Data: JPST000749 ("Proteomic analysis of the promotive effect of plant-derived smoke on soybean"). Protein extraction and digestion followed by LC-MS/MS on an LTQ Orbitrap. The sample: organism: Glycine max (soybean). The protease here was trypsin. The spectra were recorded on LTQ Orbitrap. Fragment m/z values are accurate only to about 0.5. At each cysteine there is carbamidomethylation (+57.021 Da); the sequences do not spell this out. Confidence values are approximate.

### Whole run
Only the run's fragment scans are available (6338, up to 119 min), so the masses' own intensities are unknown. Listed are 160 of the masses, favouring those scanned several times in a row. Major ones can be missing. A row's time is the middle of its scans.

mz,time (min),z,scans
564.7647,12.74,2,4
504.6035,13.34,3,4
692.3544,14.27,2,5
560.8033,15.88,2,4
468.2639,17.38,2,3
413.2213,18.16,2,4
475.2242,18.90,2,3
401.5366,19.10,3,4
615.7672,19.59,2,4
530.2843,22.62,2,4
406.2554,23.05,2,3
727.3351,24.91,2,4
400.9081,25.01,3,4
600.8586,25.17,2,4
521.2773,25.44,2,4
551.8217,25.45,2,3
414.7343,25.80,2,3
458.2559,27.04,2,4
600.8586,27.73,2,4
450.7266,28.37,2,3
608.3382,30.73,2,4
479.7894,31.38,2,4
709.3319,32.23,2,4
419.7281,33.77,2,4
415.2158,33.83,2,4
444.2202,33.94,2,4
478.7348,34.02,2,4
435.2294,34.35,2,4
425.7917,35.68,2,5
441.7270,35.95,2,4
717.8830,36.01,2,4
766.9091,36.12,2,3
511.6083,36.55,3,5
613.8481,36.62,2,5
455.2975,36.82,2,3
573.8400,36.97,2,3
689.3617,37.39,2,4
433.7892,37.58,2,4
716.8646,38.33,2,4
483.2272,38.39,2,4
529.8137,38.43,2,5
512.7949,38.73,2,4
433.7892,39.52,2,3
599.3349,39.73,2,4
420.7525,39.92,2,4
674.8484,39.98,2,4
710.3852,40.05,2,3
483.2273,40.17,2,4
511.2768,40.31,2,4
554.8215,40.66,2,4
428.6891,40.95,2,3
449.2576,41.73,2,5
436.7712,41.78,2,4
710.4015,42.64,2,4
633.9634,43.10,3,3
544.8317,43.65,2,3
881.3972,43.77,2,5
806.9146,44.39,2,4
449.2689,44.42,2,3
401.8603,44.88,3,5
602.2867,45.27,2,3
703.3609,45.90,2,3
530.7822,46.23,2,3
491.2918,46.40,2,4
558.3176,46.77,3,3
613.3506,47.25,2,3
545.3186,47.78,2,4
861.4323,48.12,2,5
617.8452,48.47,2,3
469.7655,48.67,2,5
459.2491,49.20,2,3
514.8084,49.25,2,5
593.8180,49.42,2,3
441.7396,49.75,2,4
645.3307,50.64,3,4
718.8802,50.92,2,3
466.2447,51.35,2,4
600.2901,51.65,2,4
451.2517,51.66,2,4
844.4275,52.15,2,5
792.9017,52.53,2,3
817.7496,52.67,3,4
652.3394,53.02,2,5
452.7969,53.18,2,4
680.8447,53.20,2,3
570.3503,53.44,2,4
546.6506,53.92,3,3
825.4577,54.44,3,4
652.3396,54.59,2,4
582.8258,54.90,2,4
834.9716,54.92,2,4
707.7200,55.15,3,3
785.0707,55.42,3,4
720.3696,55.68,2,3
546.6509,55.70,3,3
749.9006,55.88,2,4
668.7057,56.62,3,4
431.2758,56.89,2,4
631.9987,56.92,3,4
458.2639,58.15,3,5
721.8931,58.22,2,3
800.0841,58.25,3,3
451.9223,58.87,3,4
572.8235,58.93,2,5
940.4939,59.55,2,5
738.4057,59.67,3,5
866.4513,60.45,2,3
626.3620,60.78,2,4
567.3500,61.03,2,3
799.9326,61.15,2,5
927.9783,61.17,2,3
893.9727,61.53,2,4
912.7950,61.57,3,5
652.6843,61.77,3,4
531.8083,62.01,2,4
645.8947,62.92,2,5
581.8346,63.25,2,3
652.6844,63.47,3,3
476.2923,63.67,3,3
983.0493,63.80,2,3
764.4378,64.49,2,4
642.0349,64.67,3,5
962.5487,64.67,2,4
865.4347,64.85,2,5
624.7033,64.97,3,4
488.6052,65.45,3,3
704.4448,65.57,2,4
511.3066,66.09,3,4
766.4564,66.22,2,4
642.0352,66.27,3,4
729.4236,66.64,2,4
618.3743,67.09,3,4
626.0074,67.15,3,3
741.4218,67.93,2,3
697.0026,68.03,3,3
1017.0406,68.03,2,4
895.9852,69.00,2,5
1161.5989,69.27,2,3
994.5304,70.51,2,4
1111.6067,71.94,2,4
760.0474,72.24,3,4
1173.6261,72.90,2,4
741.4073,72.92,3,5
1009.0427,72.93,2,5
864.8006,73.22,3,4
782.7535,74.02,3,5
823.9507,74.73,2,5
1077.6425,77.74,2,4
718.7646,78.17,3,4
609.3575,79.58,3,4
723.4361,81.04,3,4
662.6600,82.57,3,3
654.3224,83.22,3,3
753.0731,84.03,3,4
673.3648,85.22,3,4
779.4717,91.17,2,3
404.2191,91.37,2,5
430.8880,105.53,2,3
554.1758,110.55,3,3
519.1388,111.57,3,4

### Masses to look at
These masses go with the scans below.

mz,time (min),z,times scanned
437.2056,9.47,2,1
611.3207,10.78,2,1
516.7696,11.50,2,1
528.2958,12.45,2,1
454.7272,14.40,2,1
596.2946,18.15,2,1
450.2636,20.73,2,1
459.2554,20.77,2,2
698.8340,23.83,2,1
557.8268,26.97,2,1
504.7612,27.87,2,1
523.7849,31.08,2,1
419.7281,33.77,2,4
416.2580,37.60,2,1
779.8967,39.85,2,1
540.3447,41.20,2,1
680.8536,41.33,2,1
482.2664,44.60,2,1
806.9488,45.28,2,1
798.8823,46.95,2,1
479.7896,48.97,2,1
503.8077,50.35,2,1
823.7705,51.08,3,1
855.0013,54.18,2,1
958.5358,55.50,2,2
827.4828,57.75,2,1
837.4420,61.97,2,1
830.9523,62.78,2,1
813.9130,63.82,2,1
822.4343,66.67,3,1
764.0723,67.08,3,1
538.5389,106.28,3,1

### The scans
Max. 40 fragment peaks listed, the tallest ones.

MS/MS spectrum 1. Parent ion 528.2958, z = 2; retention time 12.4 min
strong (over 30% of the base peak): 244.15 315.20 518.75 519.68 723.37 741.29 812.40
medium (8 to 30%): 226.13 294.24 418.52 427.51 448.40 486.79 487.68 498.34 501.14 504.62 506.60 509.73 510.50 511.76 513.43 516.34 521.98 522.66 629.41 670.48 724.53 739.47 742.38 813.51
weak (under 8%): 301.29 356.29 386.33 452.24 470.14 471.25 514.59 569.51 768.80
Assignments: {"244.15": "y2", "315.20": "y3", "386.33": "y4", "629.41": "y7", "356.29": "b5", "498.34": "b7", "569.51": "b8", "670.48": "b9", "741.29": "b10", "812.40": "b11", "226.13": "y2-H2O", "723.37": "b10-H2O", "519.68": "p-H2O(2+)", "724.53": "b10-H2O iso1", "742.38": "b10 iso1", "813.51": "b11 iso1"}
Matches:
  AAAAAAAATAAPK, 99%

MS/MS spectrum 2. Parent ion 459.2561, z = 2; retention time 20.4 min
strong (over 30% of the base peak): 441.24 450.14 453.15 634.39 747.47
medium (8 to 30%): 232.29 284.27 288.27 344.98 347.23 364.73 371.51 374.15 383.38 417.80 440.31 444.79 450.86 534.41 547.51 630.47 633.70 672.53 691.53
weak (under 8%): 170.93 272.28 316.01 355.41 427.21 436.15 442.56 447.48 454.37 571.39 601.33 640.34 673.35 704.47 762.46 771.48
Assignments: {"232.29": "y2", "347.23": "y3", "634.39": "y6", "747.47": "y7", "284.27": "b3", "571.39": "b6", "440.31": "b5-H2O", "450.14": "p-H2O(2+)"}
Matches:
  AVISSIDGR, 98%

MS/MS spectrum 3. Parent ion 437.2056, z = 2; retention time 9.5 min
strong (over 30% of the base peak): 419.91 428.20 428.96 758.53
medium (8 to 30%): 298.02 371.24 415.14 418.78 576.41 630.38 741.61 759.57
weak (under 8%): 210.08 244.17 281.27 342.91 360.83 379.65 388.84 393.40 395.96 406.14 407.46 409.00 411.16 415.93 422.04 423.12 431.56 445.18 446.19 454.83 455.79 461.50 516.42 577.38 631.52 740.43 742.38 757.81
Assignments: {"244.17": "y2", "576.41": "y5", "298.02": "b2", "445.18": "b3", "516.42": "b4", "630.38": "b5", "758.53": "b6", "740.43": "b6-H2O", "428.20": "p-H2O(2+)", "631.52": "b5 iso1", "759.57": "b6 iso1"}
Matches:
  CHFANKP, 95%

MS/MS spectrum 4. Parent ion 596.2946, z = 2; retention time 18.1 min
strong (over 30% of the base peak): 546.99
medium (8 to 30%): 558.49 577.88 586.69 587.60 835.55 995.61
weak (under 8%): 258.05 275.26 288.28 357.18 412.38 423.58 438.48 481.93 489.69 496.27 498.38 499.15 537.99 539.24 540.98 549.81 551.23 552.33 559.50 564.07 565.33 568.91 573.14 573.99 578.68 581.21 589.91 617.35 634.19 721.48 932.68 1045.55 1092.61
Assignments: {"558.49": "y5", "721.48": "y6", "835.55": "y7", "995.61": "y8", "498.38": "y8(2+)", "546.99": "y9(2+)", "357.18": "b3", "634.19": "b5", "1045.55": "b9", "537.99": "y9-H2O(2+)", "617.35": "b5-NH3", "587.60": "p-H2O(2+)", "559.50": "y5 iso1"}
Matches:
  VPCNYPSNIK, 99%

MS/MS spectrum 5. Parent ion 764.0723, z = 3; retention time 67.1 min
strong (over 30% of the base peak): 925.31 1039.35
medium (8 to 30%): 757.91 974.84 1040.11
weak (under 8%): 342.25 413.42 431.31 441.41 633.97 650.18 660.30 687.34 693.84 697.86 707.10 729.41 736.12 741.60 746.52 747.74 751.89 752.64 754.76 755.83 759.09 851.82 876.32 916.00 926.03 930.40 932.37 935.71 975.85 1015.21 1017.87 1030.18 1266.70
Assignments: {"925.31": "y17(2+)", "974.84": "y18(2+)", "1039.35": "y19(2+)", "342.25": "b3", "441.41": "b4", "916.00": "y17-H2O(2+)", "757.91": "p-H2O(3+)"}
Matches:
  LVEVPYMASLAHTMTTLVANK picked at isotope +1, 99%

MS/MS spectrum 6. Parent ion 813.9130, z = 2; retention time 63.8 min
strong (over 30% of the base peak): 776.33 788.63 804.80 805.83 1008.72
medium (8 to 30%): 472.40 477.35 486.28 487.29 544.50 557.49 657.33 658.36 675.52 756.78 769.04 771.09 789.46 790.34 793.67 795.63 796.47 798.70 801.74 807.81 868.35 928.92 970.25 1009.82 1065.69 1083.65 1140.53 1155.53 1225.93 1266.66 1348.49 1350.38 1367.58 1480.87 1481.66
Assignments: {"544.50": "y5", "788.63": "y7", "1008.72": "y9", "472.40": "b5", "1083.65": "b10", "1140.53": "b11", "1480.87": "b14", "658.36": "b7-H2O", "1065.69": "b10-H2O", "804.80": "p-H2O(2+)", "1009.82": "y9 iso1"}
Matches:
  VGADEFGYMLGNILK, 99%

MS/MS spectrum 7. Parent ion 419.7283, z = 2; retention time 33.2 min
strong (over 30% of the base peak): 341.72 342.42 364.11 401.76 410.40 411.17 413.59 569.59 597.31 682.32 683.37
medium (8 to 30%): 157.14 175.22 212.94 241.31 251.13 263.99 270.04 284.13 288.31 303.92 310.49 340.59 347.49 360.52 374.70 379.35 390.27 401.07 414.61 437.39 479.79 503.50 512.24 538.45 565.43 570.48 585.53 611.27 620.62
Assignments: nothing assigned
Matches: no reliable match

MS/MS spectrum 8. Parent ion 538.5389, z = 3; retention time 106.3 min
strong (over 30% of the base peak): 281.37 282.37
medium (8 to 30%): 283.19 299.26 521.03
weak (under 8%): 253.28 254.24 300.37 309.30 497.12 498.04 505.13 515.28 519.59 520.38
Assignments: nothing assigned
Matches: no confident match

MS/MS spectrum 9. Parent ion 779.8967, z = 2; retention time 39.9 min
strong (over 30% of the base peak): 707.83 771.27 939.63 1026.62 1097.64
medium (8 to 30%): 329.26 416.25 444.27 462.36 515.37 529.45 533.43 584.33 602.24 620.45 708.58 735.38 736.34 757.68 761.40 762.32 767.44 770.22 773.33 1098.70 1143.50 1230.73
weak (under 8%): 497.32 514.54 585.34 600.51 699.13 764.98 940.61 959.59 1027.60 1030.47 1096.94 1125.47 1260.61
Assignments: {"329.26": "y3", "416.25": "y4", "529.45": "y5", "600.51": "y6", "939.63": "y9", "1026.62": "y10", "1097.64": "y11", "1260.61": "y12", "707.83": "y14(2+)", "462.36": "b5", "533.43": "b6", "620.45": "b7", "959.59": "b10", "1030.47": "b11", "1143.50": "b12", "1230.73": "b13", "444.27": "b5-H2O", "515.37": "b6-H2O", "602.24": "b7-H2O", "1125.47": "b12-H2O", "771.27": "p-H2O(2+)", "940.61": "y9 iso1", "1027.60": "y10 iso1", "1098.70": "y11 iso1"}
Matches:
  SGPGYASPLEAISGPR, 99%

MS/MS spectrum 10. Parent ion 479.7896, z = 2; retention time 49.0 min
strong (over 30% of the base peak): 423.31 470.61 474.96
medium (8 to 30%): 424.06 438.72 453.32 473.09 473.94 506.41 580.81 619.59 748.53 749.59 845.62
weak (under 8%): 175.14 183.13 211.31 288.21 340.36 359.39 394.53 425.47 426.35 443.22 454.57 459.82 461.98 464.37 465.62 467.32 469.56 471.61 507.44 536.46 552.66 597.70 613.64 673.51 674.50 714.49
Assignments: {"175.14": "y1", "288.21": "y2", "359.39": "y3", "506.41": "y4", "619.59": "y5", "748.53": "y6", "845.62": "y7", "423.31": "y7(2+)", "211.31": "b2", "340.36": "b3", "453.32": "b4", "425.47": "a4", "470.61": "p-H2O(2+)", "507.44": "y4 iso1", "749.59": "y6 iso1"}
Matches:
  LPELFALR, 99%

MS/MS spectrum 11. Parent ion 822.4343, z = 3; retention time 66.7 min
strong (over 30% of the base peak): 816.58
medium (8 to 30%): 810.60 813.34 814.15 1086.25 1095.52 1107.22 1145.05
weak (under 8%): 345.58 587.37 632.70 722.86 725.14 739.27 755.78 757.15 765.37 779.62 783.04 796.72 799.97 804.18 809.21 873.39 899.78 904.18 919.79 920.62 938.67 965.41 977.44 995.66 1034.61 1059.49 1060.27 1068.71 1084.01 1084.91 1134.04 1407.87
Assignments: {"632.70": "y6", "919.79": "y9", "1034.61": "y19(2+)", "1134.04": "y21(2+)", "816.58": "p-H2O(3+)"}
Matches:
  QAVVNNLEDAHELIDTAISTALK, 90%

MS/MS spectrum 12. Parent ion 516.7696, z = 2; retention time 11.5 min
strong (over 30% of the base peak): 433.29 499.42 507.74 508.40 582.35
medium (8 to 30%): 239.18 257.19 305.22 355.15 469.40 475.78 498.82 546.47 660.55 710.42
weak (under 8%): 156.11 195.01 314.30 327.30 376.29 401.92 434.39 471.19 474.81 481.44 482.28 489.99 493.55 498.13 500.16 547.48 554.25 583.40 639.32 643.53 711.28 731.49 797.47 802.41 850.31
Assignments: {"305.22": "y3", "376.29": "y4", "433.29": "y5", "546.47": "y6", "660.55": "y7", "731.49": "y8", "802.41": "y9", "401.92": "y9(2+)", "355.15": "b4-H2O", "469.40": "b5-H2O", "582.35": "b6-H2O", "639.32": "b7-H2O", "710.42": "b8-H2O", "797.47": "b9-H2O", "507.74": "p-H2O(2+)", "434.39": "y5 iso1", "547.48": "y6 iso1", "711.28": "b8-H2O iso1"}
Matches:
  ETAANIGASAK, 99%

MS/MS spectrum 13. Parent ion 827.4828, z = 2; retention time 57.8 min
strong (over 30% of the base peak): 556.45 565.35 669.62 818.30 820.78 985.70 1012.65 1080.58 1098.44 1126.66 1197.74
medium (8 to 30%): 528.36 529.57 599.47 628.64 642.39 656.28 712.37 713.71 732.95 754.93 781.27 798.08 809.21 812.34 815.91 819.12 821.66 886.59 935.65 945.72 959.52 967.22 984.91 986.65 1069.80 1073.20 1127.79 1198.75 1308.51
Assignments: {"556.45": "y5", "669.62": "y6", "1012.65": "y9", "1069.80": "y10", "1126.66": "y11", "1197.74": "y12", "599.47": "y12(2+)", "656.28": "y13(2+)", "528.36": "b5", "642.39": "b7", "886.59": "b9", "985.70": "b10", "1098.44": "b11", "1080.58": "b11-H2O", "818.30": "p-H2O(2+)", "986.65": "b10 iso1", "1127.79": "y11 iso1", "1198.75": "y12 iso1"}
Matches:
  ETLIAGGPFVLPLAQK, 99%

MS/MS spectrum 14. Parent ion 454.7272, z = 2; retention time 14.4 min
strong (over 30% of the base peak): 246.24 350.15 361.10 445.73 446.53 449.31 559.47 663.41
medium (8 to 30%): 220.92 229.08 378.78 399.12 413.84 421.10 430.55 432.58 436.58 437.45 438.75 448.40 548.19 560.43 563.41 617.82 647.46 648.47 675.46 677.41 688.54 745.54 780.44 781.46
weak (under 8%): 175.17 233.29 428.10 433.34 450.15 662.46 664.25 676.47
Assignments: {"175.17": "y1", "246.24": "y2", "361.10": "y3", "559.47": "y5", "688.54": "y6", "745.54": "y7", "350.15": "b3", "449.31": "b4", "548.19": "b5", "663.41": "b6", "445.73": "p-H2O(2+)", "450.15": "b4 iso1", "560.43": "y5 iso1", "664.25": "b6 iso1"}
Matches:
  YGEVVDAR, 99%

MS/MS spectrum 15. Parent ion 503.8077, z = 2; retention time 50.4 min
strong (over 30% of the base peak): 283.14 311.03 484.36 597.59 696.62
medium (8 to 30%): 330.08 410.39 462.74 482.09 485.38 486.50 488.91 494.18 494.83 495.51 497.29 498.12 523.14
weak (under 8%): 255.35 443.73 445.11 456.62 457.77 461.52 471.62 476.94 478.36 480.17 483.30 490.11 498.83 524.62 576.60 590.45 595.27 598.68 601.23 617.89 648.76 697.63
Assignments: {"484.36": "y4", "597.59": "y5", "696.62": "y6", "311.03": "b2", "410.39": "b3", "523.14": "b4", "283.14": "a2", "494.83": "p-H2O(2+)", "485.38": "y4 iso1", "598.68": "y5 iso1", "697.63": "y6 iso1"}
Matches:
  YFVLPVIR, 55%
  anything else, 45%

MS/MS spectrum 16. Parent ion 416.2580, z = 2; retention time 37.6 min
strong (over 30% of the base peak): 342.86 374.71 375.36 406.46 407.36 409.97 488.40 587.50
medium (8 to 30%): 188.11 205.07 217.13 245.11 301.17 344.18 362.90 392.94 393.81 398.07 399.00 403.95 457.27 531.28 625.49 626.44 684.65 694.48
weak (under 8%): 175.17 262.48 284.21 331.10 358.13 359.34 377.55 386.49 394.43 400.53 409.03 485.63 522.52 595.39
Assignments: {"175.17": "y1", "375.36": "y3", "488.40": "y4", "587.50": "y5", "684.65": "y6", "342.86": "y6(2+)", "245.11": "b2", "344.18": "b3", "457.27": "b4", "358.13": "y3-NH3", "217.13": "a2"}
Matches:
  FPVLLSR, 99%

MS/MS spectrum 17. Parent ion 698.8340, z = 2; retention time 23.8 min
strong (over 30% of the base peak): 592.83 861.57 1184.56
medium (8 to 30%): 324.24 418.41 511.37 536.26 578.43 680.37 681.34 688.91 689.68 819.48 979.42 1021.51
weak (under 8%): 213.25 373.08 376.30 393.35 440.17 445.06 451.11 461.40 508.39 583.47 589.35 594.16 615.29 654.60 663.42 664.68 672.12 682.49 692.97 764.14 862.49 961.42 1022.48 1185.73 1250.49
Assignments: {"418.41": "y4", "578.43": "y5", "861.57": "y8", "1021.51": "y9", "511.37": "y9(2+)", "1184.56": "y10", "592.83": "y10(2+)", "213.25": "b2", "376.30": "b3", "536.26": "b4", "819.48": "b7", "979.42": "b8", "1250.49": "b11", "615.29": "b5-H2O", "961.42": "b8-H2O", "508.39": "a4", "689.68": "p-H2O(2+)", "862.49": "y8 iso1", "1022.48": "y9 iso1", "1185.73": "y10 iso1"}
Matches:
  IVYCPSVCPSSK, 99%

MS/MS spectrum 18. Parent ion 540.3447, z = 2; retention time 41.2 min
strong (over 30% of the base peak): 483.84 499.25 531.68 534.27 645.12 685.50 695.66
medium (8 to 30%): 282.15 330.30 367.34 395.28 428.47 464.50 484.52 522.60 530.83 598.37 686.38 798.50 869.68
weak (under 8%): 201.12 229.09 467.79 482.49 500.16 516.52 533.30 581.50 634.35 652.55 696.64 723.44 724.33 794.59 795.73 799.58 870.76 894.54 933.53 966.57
Assignments: {"428.47": "y4", "499.25": "y5", "598.37": "y6", "685.50": "y7", "798.50": "y8", "869.68": "y9", "966.57": "y10", "483.84": "y10(2+)", "282.15": "b3", "395.28": "b4", "652.55": "b7", "933.53": "b10", "634.35": "b7-H2O", "367.34": "a4", "531.68": "p-H2O(2+)", "500.16": "y5 iso1", "686.38": "y7 iso1", "799.58": "y8 iso1", "870.76": "y9 iso1"}
Matches:
  LPALSVAPALK, 99%

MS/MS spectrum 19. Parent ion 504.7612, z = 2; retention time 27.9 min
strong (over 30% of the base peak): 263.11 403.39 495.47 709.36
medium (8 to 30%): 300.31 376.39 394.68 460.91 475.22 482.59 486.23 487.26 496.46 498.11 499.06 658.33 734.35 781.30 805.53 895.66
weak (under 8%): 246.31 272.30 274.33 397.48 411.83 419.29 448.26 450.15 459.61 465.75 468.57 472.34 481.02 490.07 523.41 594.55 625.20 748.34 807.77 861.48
Assignments: {"246.31": "y2", "523.41": "y4", "594.55": "y5", "709.36": "y6", "895.66": "y7", "448.26": "y7(2+)", "300.31": "b2", "486.23": "b4", "397.48": "b3-H2O", "272.30": "a2", "495.47": "p-H2O(2+)"}
Matches:
  IWDAYNVK, 99%

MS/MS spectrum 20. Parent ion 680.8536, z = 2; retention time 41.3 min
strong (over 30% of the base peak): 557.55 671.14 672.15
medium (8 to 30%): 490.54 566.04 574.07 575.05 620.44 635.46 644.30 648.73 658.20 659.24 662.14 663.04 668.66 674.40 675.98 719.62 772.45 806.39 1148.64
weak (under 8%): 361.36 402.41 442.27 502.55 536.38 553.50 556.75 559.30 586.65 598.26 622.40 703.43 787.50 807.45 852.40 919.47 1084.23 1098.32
Assignments: {"361.36": "y2", "557.55": "y4", "658.20": "y5", "772.45": "y6", "919.47": "y7", "1148.64": "y9", "703.43": "b6", "566.04": "y9-H2O(2+)", "622.40": "y10-H2O(2+)", "787.50": "b7-NH3"}
Matches:
  VLNDFNTPVWR, 99%

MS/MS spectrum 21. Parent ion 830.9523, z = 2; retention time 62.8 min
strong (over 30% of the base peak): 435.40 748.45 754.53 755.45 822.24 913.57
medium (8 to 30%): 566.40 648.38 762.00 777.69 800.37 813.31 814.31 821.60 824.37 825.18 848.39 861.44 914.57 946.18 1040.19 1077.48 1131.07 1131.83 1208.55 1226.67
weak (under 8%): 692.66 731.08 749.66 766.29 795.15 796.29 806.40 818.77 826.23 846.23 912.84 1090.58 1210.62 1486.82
Assignments: {"748.45": "y6", "861.44": "y7", "800.37": "b7", "913.57": "b8", "1210.62": "b11", "1486.82": "b13", "822.24": "p-H2O(2+)", "914.57": "b8 iso1"}
Matches:
  MLVVDELLPAEYLR, 70%
  anything else, 30%

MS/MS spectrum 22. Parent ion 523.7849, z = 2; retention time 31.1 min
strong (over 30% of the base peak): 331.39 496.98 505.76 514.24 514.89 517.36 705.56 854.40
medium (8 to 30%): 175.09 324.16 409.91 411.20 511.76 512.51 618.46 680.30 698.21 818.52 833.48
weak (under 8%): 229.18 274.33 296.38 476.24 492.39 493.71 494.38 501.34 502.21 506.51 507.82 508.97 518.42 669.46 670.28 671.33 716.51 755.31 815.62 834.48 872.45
Assignments: {"175.09": "y1", "274.33": "y2", "331.39": "y3", "517.36": "y4", "618.46": "y5", "705.56": "y6", "818.52": "y7", "409.91": "y7(2+)", "229.18": "b2", "716.51": "b6", "872.45": "b8", "324.16": "b3-H2O", "411.20": "b4-H2O", "512.51": "b5-H2O", "854.40": "b8-H2O", "514.89": "p-H2O(2+)", "518.42": "y4 iso1"}
Matches:
  EVISTWGVR, 99%

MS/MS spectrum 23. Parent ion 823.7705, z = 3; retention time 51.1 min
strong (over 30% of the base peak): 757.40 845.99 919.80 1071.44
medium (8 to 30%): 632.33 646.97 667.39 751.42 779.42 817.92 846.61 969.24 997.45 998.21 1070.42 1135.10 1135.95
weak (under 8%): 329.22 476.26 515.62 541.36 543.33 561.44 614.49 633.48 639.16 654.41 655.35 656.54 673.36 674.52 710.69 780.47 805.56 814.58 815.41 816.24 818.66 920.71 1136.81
Assignments: {"541.36": "y5", "646.97": "y12(2+)", "845.99": "y16(2+)", "919.80": "y17(2+)", "969.24": "y18(2+)", "997.45": "y19(2+)", "1071.44": "y20(2+)", "1135.10": "y21(2+)", "757.40": "y21(3+)", "329.22": "b3", "476.26": "b4", "632.33": "b6", "779.42": "b7", "667.39": "b12(2+)", "1070.42": "b20(2+)", "815.41": "b15-H2O(2+)", "751.42": "a7 or y21-H2O(3+)", "817.92": "p-H2O(3+)", "633.48": "b6 iso1", "780.47": "b7 iso1"}
Matches:
  SIQFGVFPSTLRPGCPPSPIPSK, 90%

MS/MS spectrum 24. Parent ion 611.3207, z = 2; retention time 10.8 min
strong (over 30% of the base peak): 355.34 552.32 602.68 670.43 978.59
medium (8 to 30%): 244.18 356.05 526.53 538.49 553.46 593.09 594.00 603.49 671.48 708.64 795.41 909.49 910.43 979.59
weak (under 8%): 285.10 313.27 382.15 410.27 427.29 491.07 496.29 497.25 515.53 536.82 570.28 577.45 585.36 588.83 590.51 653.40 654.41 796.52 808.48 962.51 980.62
Assignments: {"244.18": "y2", "552.32": "y5", "795.41": "y7", "909.49": "y8", "526.53": "y10(2+)", "313.27": "b4", "427.29": "b5", "670.43": "b7", "978.59": "b10", "538.49": "b11(2+)", "962.51": "y9-H2O", "410.27": "b5-NH3", "496.29": "b6-H2O", "497.25": "b6-NH3", "653.40": "b7-NH3", "602.68": "p-H2O(2+)", "553.46": "y5 iso1", "671.48": "b7 iso1", "796.52": "y7 iso1", "910.43": "y8 iso1", "979.59": "b10 iso1"}
Matches:
  VAAANSRPPNPQ, 99%

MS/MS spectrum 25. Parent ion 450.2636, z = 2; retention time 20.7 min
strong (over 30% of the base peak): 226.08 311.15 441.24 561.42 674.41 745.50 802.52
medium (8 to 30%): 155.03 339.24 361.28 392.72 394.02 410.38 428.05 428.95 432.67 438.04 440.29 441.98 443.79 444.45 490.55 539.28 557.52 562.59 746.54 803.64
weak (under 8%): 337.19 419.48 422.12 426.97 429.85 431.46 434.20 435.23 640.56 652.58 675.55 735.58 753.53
Assignments: {"361.28": "y3", "561.42": "y5", "674.41": "y6", "745.50": "y7", "802.52": "y8", "155.03": "b2", "226.08": "b3", "339.24": "b4", "410.38": "b5", "539.28": "b6", "640.56": "b7", "753.53": "b8", "392.72": "y8-H2O(2+)", "735.58": "b8-H2O", "441.24": "p-H2O(2+)", "562.59": "y5 iso1", "675.55": "y6 iso1", "746.54": "y7 iso1", "803.64": "y8 iso1"}
Matches:
  PGAIAETLK, 99%

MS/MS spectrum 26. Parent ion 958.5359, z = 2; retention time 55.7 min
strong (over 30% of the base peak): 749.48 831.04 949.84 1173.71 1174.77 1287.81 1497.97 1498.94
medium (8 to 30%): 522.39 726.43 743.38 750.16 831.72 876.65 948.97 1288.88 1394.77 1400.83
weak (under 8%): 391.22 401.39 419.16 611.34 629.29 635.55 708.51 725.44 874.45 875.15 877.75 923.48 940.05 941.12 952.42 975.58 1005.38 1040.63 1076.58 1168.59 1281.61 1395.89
Assignments: {"522.39": "y4", "876.65": "y7", "975.58": "y8", "1076.58": "y9", "1173.71": "y10", "1287.81": "y11", "1400.83": "y12", "1497.97": "y13", "749.48": "y13(2+)", "831.04": "y14(2+)", "874.45": "y15(2+)", "419.16": "b4", "629.29": "b6", "743.38": "b7", "1040.63": "b10", "1168.59": "b11", "1281.61": "b12", "1394.77": "b13", "611.34": "b6-H2O", "725.44": "b7-H2O", "726.43": "b7-NH3", "923.48": "b9-H2O", "391.22": "a4", "949.84": "p-H2O(2+)", "877.75": "y7 iso1", "1174.77": "y10 iso1", "1288.88": "y11 iso1", "1395.89": "b13 iso1", "1498.94": "y13 iso1"}
Matches:
  APSYPINPTVQLIYIAR, 99%

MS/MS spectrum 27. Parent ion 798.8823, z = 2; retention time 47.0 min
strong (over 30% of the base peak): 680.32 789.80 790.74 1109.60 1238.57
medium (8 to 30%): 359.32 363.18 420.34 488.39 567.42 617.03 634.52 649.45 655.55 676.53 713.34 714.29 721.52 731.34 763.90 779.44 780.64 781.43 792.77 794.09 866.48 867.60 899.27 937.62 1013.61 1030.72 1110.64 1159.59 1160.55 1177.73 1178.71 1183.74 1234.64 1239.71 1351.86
Assignments: {"363.18": "y3", "420.34": "y4", "567.42": "y5", "680.32": "y6", "779.44": "y7", "866.48": "y8", "937.62": "y9", "1109.60": "y11", "1238.57": "y12", "1351.86": "y13", "676.53": "y13(2+)", "359.32": "b3", "488.39": "b4", "731.34": "b7", "1030.72": "b10", "1177.73": "b11", "1234.64": "b12", "713.34": "b7-H2O", "714.29": "b7-NH3", "1013.61": "b10-NH3", "1159.59": "b11-H2O", "789.80": "p-H2O(2+)", "867.60": "y8 iso1", "1110.64": "y11 iso1", "1178.71": "b11 iso1", "1239.71": "y12 iso1"}
Matches:
  NMLEGDASVLFGSEK, 99%

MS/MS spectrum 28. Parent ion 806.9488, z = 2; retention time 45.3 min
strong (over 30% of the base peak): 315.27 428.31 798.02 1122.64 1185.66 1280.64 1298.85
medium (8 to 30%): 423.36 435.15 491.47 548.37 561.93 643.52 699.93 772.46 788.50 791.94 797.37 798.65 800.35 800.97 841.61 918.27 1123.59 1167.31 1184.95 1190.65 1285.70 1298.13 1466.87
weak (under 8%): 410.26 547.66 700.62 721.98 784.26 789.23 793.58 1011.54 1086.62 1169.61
Assignments: {"315.27": "y3", "428.31": "y4", "841.61": "y8", "1011.54": "y10", "1169.61": "y12", "772.46": "b9", "1086.62": "b12", "1185.66": "b13", "1298.85": "b14", "1466.87": "b16", "410.26": "y4-H2O", "798.02": "p-H2O(2+)"}
Matches:
  SAGDLSAAVSQVVLPAK, 90%

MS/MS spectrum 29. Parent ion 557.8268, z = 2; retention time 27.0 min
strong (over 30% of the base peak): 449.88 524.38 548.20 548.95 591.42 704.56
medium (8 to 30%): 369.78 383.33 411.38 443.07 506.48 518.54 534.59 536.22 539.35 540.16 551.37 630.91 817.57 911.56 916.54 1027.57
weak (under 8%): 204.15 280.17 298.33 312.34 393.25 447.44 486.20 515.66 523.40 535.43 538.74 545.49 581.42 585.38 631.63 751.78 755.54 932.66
Assignments: {"204.15": "y2", "447.44": "y5", "534.59": "y6", "591.42": "y7", "704.56": "y8", "817.57": "y9", "916.54": "y10", "298.33": "b3", "411.38": "b4", "524.38": "b5", "581.42": "b6", "755.54": "b8", "911.56": "b10", "449.88": "y10-H2O(2+)", "280.17": "b3-H2O", "393.25": "b4-H2O", "506.48": "b5-H2O", "383.33": "a4", "548.95": "p-H2O(2+)", "535.43": "y6 iso1"}
Matches:
  PTVLIGSSGVGK, 99%

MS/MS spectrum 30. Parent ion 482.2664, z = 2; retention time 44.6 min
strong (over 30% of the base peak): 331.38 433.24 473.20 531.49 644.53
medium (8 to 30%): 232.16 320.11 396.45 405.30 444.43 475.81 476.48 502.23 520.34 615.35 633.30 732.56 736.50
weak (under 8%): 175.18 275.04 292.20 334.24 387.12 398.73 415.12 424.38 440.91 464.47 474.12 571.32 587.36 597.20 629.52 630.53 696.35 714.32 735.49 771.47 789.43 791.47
Assignments: {"175.18": "y1", "232.16": "y2", "331.38": "y3", "444.43": "y4", "531.49": "y5", "644.53": "y6", "791.47": "y7", "396.45": "y7(2+)", "320.11": "b3", "433.24": "b4", "520.34": "b5", "633.30": "b6", "732.56": "b7", "789.43": "b8", "502.23": "b5-H2O", "615.35": "b6-H2O", "771.47": "b8-H2O", "292.20": "a3", "405.30": "a4", "473.20": "p-H2O(2+)"}
Matches:
  N[Deamidated]GFISLVGR, 99%

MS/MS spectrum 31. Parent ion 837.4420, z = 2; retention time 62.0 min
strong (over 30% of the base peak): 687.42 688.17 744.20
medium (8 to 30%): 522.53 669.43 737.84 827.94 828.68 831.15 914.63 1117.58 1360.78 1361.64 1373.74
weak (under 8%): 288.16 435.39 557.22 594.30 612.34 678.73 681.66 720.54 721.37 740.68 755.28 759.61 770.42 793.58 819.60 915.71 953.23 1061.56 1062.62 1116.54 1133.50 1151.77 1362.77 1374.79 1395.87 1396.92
Assignments: {"435.39": "y3", "669.43": "y5", "740.68": "y6", "914.63": "y8", "1061.56": "y9", "1373.74": "y12", "687.42": "y12(2+)", "744.20": "y13(2+)", "612.34": "b6", "759.61": "b7", "1151.77": "b11", "594.30": "b6-H2O", "522.53": "y4 or y9-H2O(2+)", "827.94": "p-H2O(2+)", "1062.62": "y9 iso1", "1374.79": "y12 iso1"}
Matches:
  VSLPSQFSSAFSFLR picked at isotope +1, 99%

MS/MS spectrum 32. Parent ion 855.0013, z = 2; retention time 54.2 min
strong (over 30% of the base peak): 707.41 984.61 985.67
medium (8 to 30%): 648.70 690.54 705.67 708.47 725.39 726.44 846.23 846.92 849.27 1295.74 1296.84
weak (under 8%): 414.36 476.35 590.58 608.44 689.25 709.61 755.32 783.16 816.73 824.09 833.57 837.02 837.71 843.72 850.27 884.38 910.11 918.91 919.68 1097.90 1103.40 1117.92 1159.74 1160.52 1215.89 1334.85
Assignments: {"476.35": "y4", "816.73": "y7", "984.61": "y9", "1097.90": "y10", "1295.74": "y12", "648.70": "y12(2+)", "705.67": "y13(2+)", "414.36": "b4", "725.39": "b7", "1334.85": "b13", "707.41": "b7-H2O", "1215.89": "b12-H2O", "846.23": "p-H2O(2+)", "846.92": "p-NH3(2+)", "726.44": "b7 iso1", "985.67": "y9 iso1", "1296.84": "y12 iso1"}
Matches:
  VTVNPTIPANLLTSIR, 99%

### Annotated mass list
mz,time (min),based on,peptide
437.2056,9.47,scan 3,CHFANKP
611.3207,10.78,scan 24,VAAANSRPPNPQ
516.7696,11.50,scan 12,ETAANIGASAK
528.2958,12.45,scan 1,AAAAAAAATAAPK
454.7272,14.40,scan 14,YGEVVDAR
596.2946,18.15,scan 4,VPCNYPSNIK
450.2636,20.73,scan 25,PGAIAETLK
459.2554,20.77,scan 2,AVISSIDGR
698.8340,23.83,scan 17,IVYCPSVCPSSK
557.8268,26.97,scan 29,PTVLIGSSGVGK
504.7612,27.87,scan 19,IWDAYNVK
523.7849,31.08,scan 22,EVISTWGVR
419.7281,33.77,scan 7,unlabelled
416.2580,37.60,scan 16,FPVLLSR
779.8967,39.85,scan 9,SGPGYASPLEAISGPR
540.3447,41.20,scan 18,LPALSVAPALK
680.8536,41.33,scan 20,VLNDFNTPVWR
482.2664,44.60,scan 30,N[Deamidated]GFISLVGR
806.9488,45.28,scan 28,SAGDLSAAVSQVVLPAK
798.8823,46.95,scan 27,NMLEGDASVLFGSEK
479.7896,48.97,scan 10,LPELFALR
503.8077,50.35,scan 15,YFVLPVIR (uncertain)
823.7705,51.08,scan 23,SIQFGVFPSTLRPGCPPSPIPSK
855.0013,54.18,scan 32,VTVNPTIPANLLTSIR
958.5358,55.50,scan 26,APSYPINPTVQLIYIAR
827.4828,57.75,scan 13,ETLIAGGPFVLPLAQK
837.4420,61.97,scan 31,VSLPSQFSSAFSFLR picked at isotope +1
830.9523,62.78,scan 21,MLVVDELLPAEYLR (uncertain)
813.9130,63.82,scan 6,VGADEFGYMLGNILK
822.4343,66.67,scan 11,QAVVNNLEDAHELIDTAISTALK
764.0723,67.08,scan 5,LVEVPYMASLAHTMTTLVANK picked at isotope +1
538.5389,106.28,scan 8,unlabelled